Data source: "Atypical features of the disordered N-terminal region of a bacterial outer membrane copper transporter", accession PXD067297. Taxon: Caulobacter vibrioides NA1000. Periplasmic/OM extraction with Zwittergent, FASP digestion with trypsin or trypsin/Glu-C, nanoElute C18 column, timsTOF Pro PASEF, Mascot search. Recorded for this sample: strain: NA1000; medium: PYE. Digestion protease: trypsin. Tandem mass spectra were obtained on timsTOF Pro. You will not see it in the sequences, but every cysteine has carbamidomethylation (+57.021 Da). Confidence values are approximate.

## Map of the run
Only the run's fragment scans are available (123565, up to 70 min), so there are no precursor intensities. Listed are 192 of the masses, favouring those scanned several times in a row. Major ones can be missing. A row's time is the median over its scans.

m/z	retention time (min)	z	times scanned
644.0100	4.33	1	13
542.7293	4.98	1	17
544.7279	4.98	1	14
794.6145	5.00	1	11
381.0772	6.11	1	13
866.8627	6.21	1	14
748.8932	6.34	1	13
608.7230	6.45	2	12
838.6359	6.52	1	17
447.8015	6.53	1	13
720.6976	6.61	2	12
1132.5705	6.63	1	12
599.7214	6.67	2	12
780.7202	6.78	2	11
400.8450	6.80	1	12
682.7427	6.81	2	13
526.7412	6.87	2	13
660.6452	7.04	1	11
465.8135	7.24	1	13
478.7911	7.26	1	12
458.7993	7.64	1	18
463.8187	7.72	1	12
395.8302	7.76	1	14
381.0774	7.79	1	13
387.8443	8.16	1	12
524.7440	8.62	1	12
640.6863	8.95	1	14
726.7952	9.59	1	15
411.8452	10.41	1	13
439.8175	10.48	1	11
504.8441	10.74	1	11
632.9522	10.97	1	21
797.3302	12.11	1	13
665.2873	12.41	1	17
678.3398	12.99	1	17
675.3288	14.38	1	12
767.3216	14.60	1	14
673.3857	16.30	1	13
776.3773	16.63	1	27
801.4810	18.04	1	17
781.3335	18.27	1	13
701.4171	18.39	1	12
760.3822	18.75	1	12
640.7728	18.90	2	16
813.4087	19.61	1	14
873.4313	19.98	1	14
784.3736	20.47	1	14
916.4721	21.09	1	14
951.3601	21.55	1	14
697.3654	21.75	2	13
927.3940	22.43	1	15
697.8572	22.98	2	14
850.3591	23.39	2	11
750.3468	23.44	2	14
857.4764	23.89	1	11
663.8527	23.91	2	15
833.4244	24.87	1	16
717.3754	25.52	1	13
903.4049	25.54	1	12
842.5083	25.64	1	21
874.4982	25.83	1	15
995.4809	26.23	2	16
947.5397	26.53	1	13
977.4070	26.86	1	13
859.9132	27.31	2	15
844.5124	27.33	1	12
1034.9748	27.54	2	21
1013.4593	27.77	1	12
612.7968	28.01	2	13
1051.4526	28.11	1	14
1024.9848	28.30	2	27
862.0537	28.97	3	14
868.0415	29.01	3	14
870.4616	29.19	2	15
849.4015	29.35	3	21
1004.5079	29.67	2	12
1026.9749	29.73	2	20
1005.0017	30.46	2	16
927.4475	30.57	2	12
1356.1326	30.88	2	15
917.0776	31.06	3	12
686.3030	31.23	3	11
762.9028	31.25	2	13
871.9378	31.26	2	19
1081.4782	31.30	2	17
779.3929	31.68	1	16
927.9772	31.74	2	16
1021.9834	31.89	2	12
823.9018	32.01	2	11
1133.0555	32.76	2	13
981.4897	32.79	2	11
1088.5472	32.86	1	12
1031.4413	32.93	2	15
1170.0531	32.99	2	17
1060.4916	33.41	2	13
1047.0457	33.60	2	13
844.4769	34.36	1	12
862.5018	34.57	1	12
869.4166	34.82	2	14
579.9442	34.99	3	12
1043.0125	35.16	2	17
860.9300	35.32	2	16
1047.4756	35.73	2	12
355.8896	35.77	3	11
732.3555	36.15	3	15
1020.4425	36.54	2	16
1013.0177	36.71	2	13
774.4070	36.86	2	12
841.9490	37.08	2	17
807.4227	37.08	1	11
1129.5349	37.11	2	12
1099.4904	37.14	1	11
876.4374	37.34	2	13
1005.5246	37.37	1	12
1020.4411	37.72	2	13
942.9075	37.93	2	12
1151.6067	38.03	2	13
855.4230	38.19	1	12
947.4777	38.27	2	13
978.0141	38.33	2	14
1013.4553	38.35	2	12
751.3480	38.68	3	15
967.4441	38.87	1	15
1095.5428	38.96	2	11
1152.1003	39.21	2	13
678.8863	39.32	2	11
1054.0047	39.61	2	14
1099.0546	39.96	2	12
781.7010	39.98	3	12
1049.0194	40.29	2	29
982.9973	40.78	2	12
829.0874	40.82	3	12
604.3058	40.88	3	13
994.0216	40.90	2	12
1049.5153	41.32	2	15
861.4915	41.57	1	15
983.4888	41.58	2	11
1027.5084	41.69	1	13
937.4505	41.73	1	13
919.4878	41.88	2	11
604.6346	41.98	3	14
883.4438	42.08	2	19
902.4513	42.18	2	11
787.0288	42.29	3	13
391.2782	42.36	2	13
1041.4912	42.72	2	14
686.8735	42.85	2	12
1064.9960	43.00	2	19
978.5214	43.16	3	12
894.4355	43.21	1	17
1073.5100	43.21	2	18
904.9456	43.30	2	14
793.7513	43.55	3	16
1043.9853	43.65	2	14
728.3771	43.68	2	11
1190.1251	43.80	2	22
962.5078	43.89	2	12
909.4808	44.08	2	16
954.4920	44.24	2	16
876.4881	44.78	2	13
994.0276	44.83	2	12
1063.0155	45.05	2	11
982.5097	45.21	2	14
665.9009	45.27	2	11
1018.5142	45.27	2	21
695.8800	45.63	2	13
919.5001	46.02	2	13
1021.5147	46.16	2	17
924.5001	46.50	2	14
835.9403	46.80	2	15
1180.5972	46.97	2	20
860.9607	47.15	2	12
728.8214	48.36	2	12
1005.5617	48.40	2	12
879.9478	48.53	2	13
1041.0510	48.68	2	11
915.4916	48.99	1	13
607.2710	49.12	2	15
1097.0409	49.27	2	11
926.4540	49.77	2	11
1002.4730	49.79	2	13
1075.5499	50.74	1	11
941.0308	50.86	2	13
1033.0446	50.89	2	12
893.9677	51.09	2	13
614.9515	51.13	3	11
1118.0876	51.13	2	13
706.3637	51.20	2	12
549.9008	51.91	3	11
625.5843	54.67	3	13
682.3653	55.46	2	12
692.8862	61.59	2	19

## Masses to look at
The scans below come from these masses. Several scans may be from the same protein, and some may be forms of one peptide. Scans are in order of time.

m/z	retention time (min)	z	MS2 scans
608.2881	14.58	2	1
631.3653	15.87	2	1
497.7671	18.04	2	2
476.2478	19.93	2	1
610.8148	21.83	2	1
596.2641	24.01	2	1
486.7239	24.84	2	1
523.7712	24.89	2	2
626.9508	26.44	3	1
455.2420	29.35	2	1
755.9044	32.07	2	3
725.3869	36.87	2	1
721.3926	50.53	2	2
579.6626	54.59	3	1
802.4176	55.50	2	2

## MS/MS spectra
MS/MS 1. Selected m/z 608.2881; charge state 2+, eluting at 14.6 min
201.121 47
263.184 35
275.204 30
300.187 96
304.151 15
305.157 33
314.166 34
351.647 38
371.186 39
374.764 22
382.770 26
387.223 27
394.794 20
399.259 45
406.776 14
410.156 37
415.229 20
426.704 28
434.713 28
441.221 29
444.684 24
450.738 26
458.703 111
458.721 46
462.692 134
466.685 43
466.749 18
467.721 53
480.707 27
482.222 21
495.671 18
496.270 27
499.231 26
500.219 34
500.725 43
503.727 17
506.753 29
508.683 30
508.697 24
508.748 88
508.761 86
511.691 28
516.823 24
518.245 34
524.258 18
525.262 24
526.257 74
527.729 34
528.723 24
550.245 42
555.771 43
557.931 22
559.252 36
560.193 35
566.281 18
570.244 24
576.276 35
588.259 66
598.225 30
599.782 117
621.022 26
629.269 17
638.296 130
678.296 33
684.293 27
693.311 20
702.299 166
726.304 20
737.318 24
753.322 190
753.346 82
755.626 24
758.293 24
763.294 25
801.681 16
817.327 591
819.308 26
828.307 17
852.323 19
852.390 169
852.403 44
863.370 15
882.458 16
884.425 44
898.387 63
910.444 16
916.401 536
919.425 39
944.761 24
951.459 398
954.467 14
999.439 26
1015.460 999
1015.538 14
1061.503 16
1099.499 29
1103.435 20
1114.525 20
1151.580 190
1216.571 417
Fragment ions: 1015.460 y8, 817.327 y6, 916.401 y7, 951.459 y8-CH4SO, 753.322 y6-CH4SO, 852.390 y7-CH4SO, 702.299 y5, 638.296 y5-CH4SO, 599.782 prec-NH3(2+), 458.703 y7(2+), 300.187 b3, 588.259 y4, 898.387 y7-H2O, 201.121 b2, 399.259 b4, 351.647 y5(2+), 441.221 y3, 426.704 y7-CH4SO(2+), 496.270 b5-H2O, 684.293 y5-H2O, 499.231 y8-H2O(2+), 570.244 y4-H2O, 1114.525 y9, 524.258 y4-CH4SO
Assignment: TVVVDNM[+15.9949]HER
Match confidence: 99%
Not ruled out: none close
Source protein: Cytokinin riboside 5'-monophosphate phosphoribohydrolase (CCNA_01372, A0A0H3C6D2)

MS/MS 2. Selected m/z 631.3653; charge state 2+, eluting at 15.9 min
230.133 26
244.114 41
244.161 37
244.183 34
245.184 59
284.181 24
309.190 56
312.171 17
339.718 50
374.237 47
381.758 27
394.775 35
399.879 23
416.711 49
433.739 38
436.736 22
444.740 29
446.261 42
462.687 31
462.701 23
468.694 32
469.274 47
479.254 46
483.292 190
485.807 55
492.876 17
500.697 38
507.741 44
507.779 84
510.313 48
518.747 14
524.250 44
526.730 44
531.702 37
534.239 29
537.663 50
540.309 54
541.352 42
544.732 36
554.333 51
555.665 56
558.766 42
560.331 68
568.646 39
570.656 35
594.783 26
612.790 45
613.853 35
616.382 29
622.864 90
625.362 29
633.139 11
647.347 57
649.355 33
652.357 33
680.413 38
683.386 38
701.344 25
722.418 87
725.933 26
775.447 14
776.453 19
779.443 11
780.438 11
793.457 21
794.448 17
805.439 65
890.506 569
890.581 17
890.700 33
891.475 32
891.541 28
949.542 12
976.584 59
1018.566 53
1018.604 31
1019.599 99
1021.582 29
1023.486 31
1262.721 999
Fragment ions: 890.506 y10, 483.292 y5, 622.864 prec-NH3(2+), 722.418 y8, 560.331 y12(2+), 540.309 b6, 1018.566 b12, 554.333 y6, 469.274 b5, 244.161 y2, 1018.604 y11, 625.362 y7, 793.457 y9, 779.443 b9
Assignment: AATKPAPAAPAAPK
Match confidence: 99%
Not ruled out: none close
Source protein: ATP-binding protein Uup (uup, Q45978)

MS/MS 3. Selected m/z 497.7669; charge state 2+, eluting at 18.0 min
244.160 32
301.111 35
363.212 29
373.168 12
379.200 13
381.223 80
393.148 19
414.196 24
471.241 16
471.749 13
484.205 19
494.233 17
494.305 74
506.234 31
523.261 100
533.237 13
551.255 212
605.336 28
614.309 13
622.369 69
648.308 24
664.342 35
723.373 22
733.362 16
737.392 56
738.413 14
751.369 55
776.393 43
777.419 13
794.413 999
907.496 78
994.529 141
Fragment ions: 794.413 y7, 994.529 prec, 381.223 y3, 907.496 y8, 494.305 y4, 622.369 y5, 737.392 y6, 751.369 b7, 776.393 y7-H2O, 301.111 GDQ internal, 363.212 y3-H2O, 605.336 y5-NH3, 414.196 LGDQ internal, 723.373 a7, 484.205 b5-NH3, 494.233 DQIH internal, 733.362 b7-H2O, 614.309 b6, 373.168 b4
Assignment: SLGDQIHPK
Match confidence: 99%
Not ruled out: none close
Source protein: Acyl-CoA thioesterase 2 (CCNA_03764, A0A0H3CDZ4)

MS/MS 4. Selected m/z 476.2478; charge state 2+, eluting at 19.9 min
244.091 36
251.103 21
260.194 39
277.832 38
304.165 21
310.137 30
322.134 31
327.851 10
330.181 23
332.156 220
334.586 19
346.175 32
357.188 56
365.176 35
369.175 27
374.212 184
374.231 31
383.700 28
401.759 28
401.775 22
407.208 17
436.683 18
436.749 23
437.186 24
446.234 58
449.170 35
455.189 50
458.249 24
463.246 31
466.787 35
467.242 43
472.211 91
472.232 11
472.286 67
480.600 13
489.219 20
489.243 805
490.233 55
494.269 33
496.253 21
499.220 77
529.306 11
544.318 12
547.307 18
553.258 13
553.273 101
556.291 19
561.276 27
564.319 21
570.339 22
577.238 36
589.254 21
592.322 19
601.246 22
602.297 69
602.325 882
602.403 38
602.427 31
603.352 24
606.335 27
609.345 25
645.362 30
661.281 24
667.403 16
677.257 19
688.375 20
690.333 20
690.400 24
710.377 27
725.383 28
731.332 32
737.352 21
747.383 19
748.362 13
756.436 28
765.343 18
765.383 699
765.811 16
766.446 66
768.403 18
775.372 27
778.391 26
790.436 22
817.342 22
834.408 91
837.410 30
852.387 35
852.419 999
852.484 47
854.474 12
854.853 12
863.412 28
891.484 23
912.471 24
Fragment ions: 852.419 y7, 602.325 y5, 489.243 y4, 765.383 y6, 332.156 b3-H2O, 374.212 y3, 834.408 y7-H2O, 472.211 y4-NH3, 357.188 y3-NH3, 467.242 prec-H2O(2+), 244.091 DQ internal, 251.103 SY internal, 747.383 y6-H2O, 748.362 y6-NH3
Assignment: VSYIDQAR
Match confidence: 99%
Not ruled out: none close
Source protein: ATP-binding protein Uup (uup, Q45978)

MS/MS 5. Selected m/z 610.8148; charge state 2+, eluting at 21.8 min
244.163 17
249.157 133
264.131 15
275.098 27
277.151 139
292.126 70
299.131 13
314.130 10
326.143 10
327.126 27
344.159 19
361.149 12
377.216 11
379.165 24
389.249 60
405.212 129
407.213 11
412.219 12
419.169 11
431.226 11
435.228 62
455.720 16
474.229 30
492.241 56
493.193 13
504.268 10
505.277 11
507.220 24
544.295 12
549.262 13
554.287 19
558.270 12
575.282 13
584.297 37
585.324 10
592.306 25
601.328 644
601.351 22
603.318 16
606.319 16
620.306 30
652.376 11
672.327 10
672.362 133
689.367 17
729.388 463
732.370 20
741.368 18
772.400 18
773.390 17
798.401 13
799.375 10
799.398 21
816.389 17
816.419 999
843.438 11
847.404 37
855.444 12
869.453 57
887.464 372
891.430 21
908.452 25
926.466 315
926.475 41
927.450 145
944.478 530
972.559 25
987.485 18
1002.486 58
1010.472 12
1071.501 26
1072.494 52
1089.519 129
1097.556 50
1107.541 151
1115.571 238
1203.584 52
Fragment ions: 816.419 y8, 601.328 y5, 944.478 y9, 729.388 y7, 926.466 y9-H2O, 1107.541 y10, 927.450 y9-NH3, 277.151 b2, 249.157 a2, 672.362 y6, 1089.519 y10-H2O, 405.212 b3, 292.126 YQ internal, 389.249 y3, 492.241 b4, 584.297 y5-NH3, 620.306 b6, 474.229 b4-H2O, 592.306 a6, 799.398 y8-NH3, 264.131 YQ-CO internal, 798.401 y8-H2O, 549.262 b5, 377.216 a3
Assignment: IYQSGAPDTLR
Match confidence: 99%
Not ruled out: none close
Source protein: Cytokinin riboside 5'-monophosphate phosphoribohydrolase (CCNA_01372, A0A0H3C6D2)

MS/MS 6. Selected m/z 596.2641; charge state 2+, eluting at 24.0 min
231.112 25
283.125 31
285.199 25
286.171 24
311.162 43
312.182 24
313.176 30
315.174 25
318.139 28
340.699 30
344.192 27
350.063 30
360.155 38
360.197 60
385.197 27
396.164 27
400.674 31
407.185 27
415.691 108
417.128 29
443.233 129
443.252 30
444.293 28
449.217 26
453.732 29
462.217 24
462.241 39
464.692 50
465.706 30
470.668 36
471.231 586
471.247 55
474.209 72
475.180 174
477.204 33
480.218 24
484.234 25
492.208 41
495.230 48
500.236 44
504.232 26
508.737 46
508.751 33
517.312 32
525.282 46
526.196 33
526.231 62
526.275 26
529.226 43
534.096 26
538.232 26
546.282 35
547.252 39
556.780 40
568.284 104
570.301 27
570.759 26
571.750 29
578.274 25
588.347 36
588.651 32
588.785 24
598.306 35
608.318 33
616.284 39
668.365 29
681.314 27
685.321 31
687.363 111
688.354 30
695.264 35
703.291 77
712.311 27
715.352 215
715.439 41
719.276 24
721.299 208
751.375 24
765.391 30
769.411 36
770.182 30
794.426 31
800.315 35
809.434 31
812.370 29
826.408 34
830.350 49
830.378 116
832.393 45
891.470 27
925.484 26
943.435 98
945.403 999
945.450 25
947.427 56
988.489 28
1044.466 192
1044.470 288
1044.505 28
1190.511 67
Fragment ions: 945.403 b8, 471.231 b4, 1044.470 b9, 715.352 b6, 721.299 y6, 475.180 PFDD internal, 443.233 a4, 830.378 b7, 415.691 b7(2+), 568.284 b5, 703.291 y6-H2O, 464.692 b8-NH3(2+), 360.155 PFD internal, 812.370 b7-H2O, 315.174 a3
Assignment: GREQPFDDVE
Match confidence: 99%
Not ruled out: none close
Source protein: Cytokinin riboside 5'-monophosphate phosphoribohydrolase (CCNA_01372, A0A0H3C6D2)

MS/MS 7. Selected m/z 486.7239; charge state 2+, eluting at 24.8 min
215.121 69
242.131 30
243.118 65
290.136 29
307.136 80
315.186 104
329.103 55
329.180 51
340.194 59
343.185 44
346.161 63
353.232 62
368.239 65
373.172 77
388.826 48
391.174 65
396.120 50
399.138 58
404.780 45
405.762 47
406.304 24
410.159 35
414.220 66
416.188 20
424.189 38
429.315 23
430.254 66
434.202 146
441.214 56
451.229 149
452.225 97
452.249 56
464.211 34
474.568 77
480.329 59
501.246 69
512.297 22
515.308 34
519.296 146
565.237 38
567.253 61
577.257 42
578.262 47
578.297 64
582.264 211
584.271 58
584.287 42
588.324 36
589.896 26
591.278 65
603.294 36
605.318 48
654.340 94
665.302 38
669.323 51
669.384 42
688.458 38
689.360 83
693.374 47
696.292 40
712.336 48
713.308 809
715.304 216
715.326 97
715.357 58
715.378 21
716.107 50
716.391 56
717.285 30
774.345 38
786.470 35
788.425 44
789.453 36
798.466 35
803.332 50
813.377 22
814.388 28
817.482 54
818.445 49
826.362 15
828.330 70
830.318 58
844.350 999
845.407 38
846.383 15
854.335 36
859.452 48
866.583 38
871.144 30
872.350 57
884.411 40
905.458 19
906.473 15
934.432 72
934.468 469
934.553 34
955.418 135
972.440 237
Fragment ions: 844.350 y6, 713.308 y5, 972.440 prec, 582.264 y4, 451.229 y3, 434.202 y3-NH3, 373.172 b3-H2O, 243.118 b2-NH3, 696.292 y5-NH3, 565.237 y4-NH3, 410.159 MMF internal, 242.131 b2-H2O
Assignment: KMMMFER
Match confidence: 80%
Not ruled out: something else (confidence 20%)
Source protein: Cytokinin riboside 5'-monophosphate phosphoribohydrolase (CCNA_01372, A0A0H3C6D2), if the peptide is right

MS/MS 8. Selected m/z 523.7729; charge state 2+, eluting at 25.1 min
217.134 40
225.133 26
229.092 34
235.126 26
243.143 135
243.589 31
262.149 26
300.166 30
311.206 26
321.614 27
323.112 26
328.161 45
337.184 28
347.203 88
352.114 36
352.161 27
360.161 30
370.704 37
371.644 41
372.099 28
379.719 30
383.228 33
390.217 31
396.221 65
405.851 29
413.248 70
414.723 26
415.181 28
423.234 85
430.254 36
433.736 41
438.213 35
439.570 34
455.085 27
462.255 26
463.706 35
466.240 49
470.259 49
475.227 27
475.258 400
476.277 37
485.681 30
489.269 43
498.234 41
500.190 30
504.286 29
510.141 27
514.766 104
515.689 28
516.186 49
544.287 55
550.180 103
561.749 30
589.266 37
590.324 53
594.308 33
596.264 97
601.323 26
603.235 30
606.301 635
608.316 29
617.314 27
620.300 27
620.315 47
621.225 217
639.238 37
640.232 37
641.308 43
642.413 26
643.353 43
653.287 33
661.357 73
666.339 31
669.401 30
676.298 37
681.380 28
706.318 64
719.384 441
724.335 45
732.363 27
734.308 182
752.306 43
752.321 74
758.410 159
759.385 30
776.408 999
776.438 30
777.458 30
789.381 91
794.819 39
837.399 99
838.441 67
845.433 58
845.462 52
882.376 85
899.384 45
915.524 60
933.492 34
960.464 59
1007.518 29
Fragment ions: 776.408 y8, 606.301 y6, 719.384 y7, 475.258 y5, 514.766 prec-H2O(2+), 347.203 y3, 423.234 b6-H2O, 328.161 b5, 300.166 a5, 759.385 y8-NH3
Assignment: GGGVGLMGATAR
Match confidence: 85%
Not ruled out: something else (confidence 15%)
Source protein: Cytokinin riboside 5'-monophosphate phosphoribohydrolase (CCNA_01372, A0A0H3C6D2)

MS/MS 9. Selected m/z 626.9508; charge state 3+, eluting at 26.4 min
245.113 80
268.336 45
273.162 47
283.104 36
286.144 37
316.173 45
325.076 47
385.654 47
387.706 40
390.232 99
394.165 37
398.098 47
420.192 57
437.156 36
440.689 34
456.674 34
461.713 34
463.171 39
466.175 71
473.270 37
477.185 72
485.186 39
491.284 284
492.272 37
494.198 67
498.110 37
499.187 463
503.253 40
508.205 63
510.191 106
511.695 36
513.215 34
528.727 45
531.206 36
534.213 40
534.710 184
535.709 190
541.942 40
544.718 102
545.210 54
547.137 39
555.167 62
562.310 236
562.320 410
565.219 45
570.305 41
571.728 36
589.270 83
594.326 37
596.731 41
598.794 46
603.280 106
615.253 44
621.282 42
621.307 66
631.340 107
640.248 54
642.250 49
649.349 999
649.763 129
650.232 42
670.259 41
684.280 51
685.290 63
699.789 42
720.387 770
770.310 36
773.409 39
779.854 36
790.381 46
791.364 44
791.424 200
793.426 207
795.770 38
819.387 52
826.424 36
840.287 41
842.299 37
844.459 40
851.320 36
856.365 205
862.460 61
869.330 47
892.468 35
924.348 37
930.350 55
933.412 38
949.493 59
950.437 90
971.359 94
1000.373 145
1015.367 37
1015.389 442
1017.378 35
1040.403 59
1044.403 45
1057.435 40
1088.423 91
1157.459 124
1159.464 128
Fragment ions: -
Assignment: unknown

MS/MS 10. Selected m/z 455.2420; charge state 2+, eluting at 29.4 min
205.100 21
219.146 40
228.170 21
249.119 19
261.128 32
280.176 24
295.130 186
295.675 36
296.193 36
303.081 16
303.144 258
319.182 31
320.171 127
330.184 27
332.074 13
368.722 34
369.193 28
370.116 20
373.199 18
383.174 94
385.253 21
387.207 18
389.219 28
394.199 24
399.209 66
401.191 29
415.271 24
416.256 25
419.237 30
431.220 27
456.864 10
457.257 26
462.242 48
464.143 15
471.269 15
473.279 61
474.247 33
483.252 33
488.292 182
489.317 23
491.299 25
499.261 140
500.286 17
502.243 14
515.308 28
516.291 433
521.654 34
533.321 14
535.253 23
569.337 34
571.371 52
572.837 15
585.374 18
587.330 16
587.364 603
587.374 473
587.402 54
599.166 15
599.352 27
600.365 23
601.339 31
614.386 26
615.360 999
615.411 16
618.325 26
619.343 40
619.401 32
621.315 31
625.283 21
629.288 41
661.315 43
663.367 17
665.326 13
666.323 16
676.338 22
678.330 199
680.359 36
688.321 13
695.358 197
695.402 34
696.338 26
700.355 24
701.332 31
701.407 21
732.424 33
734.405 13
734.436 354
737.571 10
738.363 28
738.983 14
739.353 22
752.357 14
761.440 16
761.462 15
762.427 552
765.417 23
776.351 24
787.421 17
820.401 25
Fragment ions: -
Assignment: no reliable match

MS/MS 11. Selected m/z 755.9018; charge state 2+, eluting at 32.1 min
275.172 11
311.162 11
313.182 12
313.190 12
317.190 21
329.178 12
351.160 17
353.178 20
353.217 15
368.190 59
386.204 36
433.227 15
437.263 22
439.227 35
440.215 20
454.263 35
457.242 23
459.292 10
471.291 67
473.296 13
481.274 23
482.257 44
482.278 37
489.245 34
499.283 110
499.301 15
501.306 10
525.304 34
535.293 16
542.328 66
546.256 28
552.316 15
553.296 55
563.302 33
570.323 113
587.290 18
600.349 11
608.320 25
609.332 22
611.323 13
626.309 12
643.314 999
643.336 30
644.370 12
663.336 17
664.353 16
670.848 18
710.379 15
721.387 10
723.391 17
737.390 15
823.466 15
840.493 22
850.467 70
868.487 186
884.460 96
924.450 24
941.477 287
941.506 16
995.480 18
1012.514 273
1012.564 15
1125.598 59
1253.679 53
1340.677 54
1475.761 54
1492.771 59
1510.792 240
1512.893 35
Fragment ions: 643.314 y7, 941.477 y10, 1012.514 y11, 1510.792 prec, 868.487 b9, 570.323 b6, 499.283 b5, 884.460 y9, 850.467 b9-H2O, 471.291 a5, 542.328 a6, 368.190 b4-H2O, 1125.598 y12, 553.296 b6-NH3, 1340.677 y14, 482.257 b5-NH3, 386.204 b4, 489.245 y5, 563.302 y12(2+), 546.256 y6, 924.450 y10-NH3, 481.274 b5-H2O, 840.493 a9, 609.332 b7-H2O, 317.190 y3, 670.848 y14(2+), 995.480 y11-NH3, 737.390 b8-H2O, 552.316 b6-H2O, 329.178 LSQ internal
Assignment: GLSQLAGQIPGGDAAR
Match confidence: 99%
Not ruled out: none close
Source protein: Polyhydroxyalkanoic acid system protein (CCNA_03213, A0A0H3CCJ7)

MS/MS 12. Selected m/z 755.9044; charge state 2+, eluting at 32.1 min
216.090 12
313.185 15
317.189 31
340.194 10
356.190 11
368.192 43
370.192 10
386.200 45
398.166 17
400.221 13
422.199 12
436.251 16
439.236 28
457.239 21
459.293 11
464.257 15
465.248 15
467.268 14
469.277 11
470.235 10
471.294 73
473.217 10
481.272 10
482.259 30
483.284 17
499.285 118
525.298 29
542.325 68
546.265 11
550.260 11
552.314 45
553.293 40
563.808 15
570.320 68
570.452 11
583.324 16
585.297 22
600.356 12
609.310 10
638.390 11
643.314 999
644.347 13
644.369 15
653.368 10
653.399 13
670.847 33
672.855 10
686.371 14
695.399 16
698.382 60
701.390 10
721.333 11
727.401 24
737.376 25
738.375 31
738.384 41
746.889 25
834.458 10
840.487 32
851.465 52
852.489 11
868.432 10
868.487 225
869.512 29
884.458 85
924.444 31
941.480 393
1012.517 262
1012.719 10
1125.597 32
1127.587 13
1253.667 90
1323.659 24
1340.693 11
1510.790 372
The same precursor as scan 11 and at about the same time. Recurring here: that scan's y6, y7, y9, y10, y11, y12, y14 and y14(2+).
Fragment ions: 643.314 y7, 941.480 y10, 1510.790 prec, 1012.517 y11, 868.487 b9, 499.285 b5, 1253.667 y13, 884.458 y9, 471.294 a5, 542.325 a6, 570.320 b6, 851.465 b9-NH3, 552.314 b6-H2O, 386.200 b4, 368.192 b4-H2O, 738.384 y8-H2O, 553.293 b6-NH3, 670.847 y14(2+), 1125.597 y12, 840.487 a9, 317.189 y3, 738.375 b8-NH3, 924.444 y10-NH3, 482.259 b5-NH3, 746.889 prec-H2O(2+), 727.401 y15(2+), 1323.659 y14-NH3, 398.166 PGGDA internal, 313.185 QLA internal, 400.221 SQLA internal, 546.265 y6, 1340.693 y14, 370.192 y8-NH3(2+), 481.272 b5-H2O
Assignment: GLSQLAGQIPGGDAAR
Match confidence: 99%
Not ruled out: none close
Source protein: Polyhydroxyalkanoic acid system protein (CCNA_03213, A0A0H3CCJ7)

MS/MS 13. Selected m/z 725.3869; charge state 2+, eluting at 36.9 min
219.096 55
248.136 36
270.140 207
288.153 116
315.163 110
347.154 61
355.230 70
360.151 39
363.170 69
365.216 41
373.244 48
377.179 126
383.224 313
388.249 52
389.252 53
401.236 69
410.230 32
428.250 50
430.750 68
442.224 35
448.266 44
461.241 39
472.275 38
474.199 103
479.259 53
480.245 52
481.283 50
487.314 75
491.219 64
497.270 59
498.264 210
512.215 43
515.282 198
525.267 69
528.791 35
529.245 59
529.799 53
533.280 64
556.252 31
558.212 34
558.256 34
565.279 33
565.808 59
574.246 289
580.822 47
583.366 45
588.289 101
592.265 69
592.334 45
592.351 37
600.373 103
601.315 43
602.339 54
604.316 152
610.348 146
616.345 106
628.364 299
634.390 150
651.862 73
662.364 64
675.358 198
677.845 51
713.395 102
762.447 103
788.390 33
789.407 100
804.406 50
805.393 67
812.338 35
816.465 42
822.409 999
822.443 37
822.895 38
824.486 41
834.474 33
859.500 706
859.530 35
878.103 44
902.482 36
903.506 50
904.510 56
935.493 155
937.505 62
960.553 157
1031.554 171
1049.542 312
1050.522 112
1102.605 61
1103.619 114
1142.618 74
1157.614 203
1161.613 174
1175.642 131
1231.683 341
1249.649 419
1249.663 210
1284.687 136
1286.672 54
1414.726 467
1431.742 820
Fragment ions: 822.409 y8, 1249.649 y12, 1231.683 b12, 383.224 b4-H2O, 1049.542 y10, 628.364 b6, 498.264 b5-NH3, 270.140 b3-H2O, 515.282 b5, 935.493 y9, 604.316 PHQLGA internal, 610.348 b6-H2O, 1284.687 b13-H2O, 288.153 b3, 1103.619 b10, 315.163 SIN internal, 616.345 b12(2+), 600.373 a6, 588.289 y6, 1142.618 b11-H2O, 651.862 b13(2+), 401.236 b4, 525.267 y10(2+), 805.393 y8-NH3, 533.280 PHQLG internal, 347.154 y4, 497.270 b5-H2O, 219.096 y2, 428.250 SINI internal, 804.406 y8-H2O, 373.244 a4, 580.822 b11(2+), 442.224 y5-H2O
Assignment: TVSINIPHQLGAAE
Match confidence: 99%
Not ruled out: none close
Source protein: Polyhydroxyalkanoic acid system protein (CCNA_03213, A0A0H3CCJ7)

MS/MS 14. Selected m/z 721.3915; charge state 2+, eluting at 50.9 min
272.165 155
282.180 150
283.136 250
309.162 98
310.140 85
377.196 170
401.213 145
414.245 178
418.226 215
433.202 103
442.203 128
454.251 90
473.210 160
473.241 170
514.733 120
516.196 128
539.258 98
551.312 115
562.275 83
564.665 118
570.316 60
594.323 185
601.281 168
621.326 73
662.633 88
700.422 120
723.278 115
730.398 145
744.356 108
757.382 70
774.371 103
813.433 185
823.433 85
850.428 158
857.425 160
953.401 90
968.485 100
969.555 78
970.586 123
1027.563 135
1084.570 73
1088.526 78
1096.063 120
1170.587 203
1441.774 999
Fragment ions: 1441.774 prec, 1170.587 b11, 813.433 y7, 473.241 b4, 857.425 b8, 401.213 y3, 744.356 b7, 969.555 y9, 1084.570 y10
Assignment: PLFDGVDLALEPR
Match confidence: 99%
Not ruled out: none close
Source protein: ATP-binding protein Uup (uup, Q45978)

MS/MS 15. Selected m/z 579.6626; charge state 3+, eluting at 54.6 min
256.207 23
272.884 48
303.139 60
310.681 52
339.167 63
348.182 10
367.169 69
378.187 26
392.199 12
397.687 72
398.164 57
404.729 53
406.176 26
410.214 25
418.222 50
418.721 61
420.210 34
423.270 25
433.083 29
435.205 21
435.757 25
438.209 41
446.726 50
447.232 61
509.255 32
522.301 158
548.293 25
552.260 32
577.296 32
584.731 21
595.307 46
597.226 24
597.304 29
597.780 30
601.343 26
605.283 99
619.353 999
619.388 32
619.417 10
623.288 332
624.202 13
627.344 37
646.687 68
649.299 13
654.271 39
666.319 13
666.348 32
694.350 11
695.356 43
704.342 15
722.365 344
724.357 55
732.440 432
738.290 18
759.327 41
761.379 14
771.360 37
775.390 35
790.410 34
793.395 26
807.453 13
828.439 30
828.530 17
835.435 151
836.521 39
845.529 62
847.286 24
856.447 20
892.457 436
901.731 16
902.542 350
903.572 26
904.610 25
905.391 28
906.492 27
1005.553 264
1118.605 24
Fragment ions: 619.353 y5, 892.457 b11, 732.440 y6, 902.542 y8, 722.365 b9, 623.288 b8, 1005.553 b12, 522.301 y4, 835.435 b10, 605.283 b8-H2O, 367.169 b4, 845.529 y7, 303.139 b8-H2O(2+), 418.222 b10(2+), 438.209 b5, 552.260 b7, 601.343 y5-H2O, 410.214 a5, 423.270 y7(2+), 704.342 b9-H2O
Assignment: GAHTAGGAVLGIIPSFLR
Match confidence: 99%
Not ruled out: none close
Source protein: Cytokinin riboside 5'-monophosphate phosphoribohydrolase (CCNA_01372, A0A0H3C6D2)

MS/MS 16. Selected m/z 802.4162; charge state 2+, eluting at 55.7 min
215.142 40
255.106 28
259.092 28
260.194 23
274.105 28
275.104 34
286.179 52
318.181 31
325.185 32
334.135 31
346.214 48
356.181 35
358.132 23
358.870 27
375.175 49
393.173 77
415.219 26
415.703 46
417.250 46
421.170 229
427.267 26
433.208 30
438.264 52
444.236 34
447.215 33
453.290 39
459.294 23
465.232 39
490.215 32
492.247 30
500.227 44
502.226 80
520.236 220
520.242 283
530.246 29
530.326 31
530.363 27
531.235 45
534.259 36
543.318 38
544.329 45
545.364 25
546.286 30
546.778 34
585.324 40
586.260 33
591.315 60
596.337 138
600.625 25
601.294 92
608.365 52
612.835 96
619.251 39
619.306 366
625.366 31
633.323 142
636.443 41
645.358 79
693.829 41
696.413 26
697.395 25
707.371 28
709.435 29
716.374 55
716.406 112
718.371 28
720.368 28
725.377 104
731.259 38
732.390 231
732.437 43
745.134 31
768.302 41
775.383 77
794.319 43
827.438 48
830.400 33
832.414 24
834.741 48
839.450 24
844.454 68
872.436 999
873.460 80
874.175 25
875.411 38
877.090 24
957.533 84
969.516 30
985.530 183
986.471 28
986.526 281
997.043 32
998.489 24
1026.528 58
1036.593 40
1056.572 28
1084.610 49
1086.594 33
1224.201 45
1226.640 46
Fragment ions: 872.436 y9, 619.306 b6, 520.242 b5, 732.390 b7, 421.170 b4, 985.530 y10, 601.294 b6-H2O, 502.226 b5-H2O, 775.383 y8, 591.315 a6, 346.214 FVV internal, 417.250 AFVV internal, 325.185 LPGG internal, 318.181 AFV internal, 492.247 a5, 433.208 DAFV internal, 530.246 y5-H2O, 259.092 y2-H2O, 274.105 b3, 718.371 y7, 1056.572 b11, 459.294 FVVL internal
Assignment: SDAFVVLPGGIGTLEE
Match confidence: 99%
Not ruled out: none close
Source protein: Cytokinin riboside 5'-monophosphate phosphoribohydrolase (CCNA_01372, A0A0H3C6D2)

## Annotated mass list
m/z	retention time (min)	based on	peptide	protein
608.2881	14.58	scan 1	TVVVDNM[+15.9949]HER	Cytokinin riboside 5'-monophosphate phosphoribohydrolase (A0A0H3C6D2)
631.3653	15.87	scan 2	AATKPAPAAPAAPK	uup
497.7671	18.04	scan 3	SLGDQIHPK	Acyl-CoA thioesterase 2 (A0A0H3CDZ4)
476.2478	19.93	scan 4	VSYIDQAR	uup
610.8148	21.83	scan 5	IYQSGAPDTLR	Cytokinin riboside 5'-monophosphate phosphoribohydrolase (A0A0H3C6D2)
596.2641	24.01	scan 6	GREQPFDDVE	Cytokinin riboside 5'-monophosphate phosphoribohydrolase (A0A0H3C6D2)
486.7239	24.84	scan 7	KMMMFER (uncertain)	Cytokinin riboside 5'-monophosphate phosphoribohydrolase (A0A0H3C6D2), if the peptide is right
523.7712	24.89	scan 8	GGGVGLMGATAR	Cytokinin riboside 5'-monophosphate phosphoribohydrolase (A0A0H3C6D2)
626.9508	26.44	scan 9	not assigned	-
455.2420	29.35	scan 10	not assigned	-
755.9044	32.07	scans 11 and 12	GLSQLAGQIPGGDAAR	Polyhydroxyalkanoic acid system protein (A0A0H3CCJ7)
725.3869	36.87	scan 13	TVSINIPHQLGAAE	Polyhydroxyalkanoic acid system protein (A0A0H3CCJ7)
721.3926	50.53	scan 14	PLFDGVDLALEPR	uup
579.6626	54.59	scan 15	GAHTAGGAVLGIIPSFLR	Cytokinin riboside 5'-monophosphate phosphoribohydrolase (A0A0H3C6D2)
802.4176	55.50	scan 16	SDAFVVLPGGIGTLEE	Cytokinin riboside 5'-monophosphate phosphoribohydrolase (A0A0H3C6D2)

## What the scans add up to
- Scans 1, 5, 6, 8, 15 and 16: 6 peptides of Cytokinin riboside 5'-monophosphate phosphoribohydrolase (CCNA_01372, A0A0H3C6D2). These scans cover residues 47-96, 104-119 and 189-199 of its 202 residues. Scan 7 may belong here too.
- Scans 2, 4 and 14: 3 peptides of ATP-binding protein Uup (uup, Q45978). These scans cover residues 23-35, 349-356 and 515-528 of its 608 residues.
- Scans 11, 12 and 13: 2 peptides of Polyhydroxyalkanoic acid system protein (CCNA_03213, A0A0H3CCJ7). These scans cover residues 4-17 and 25-40 of its 102 residues.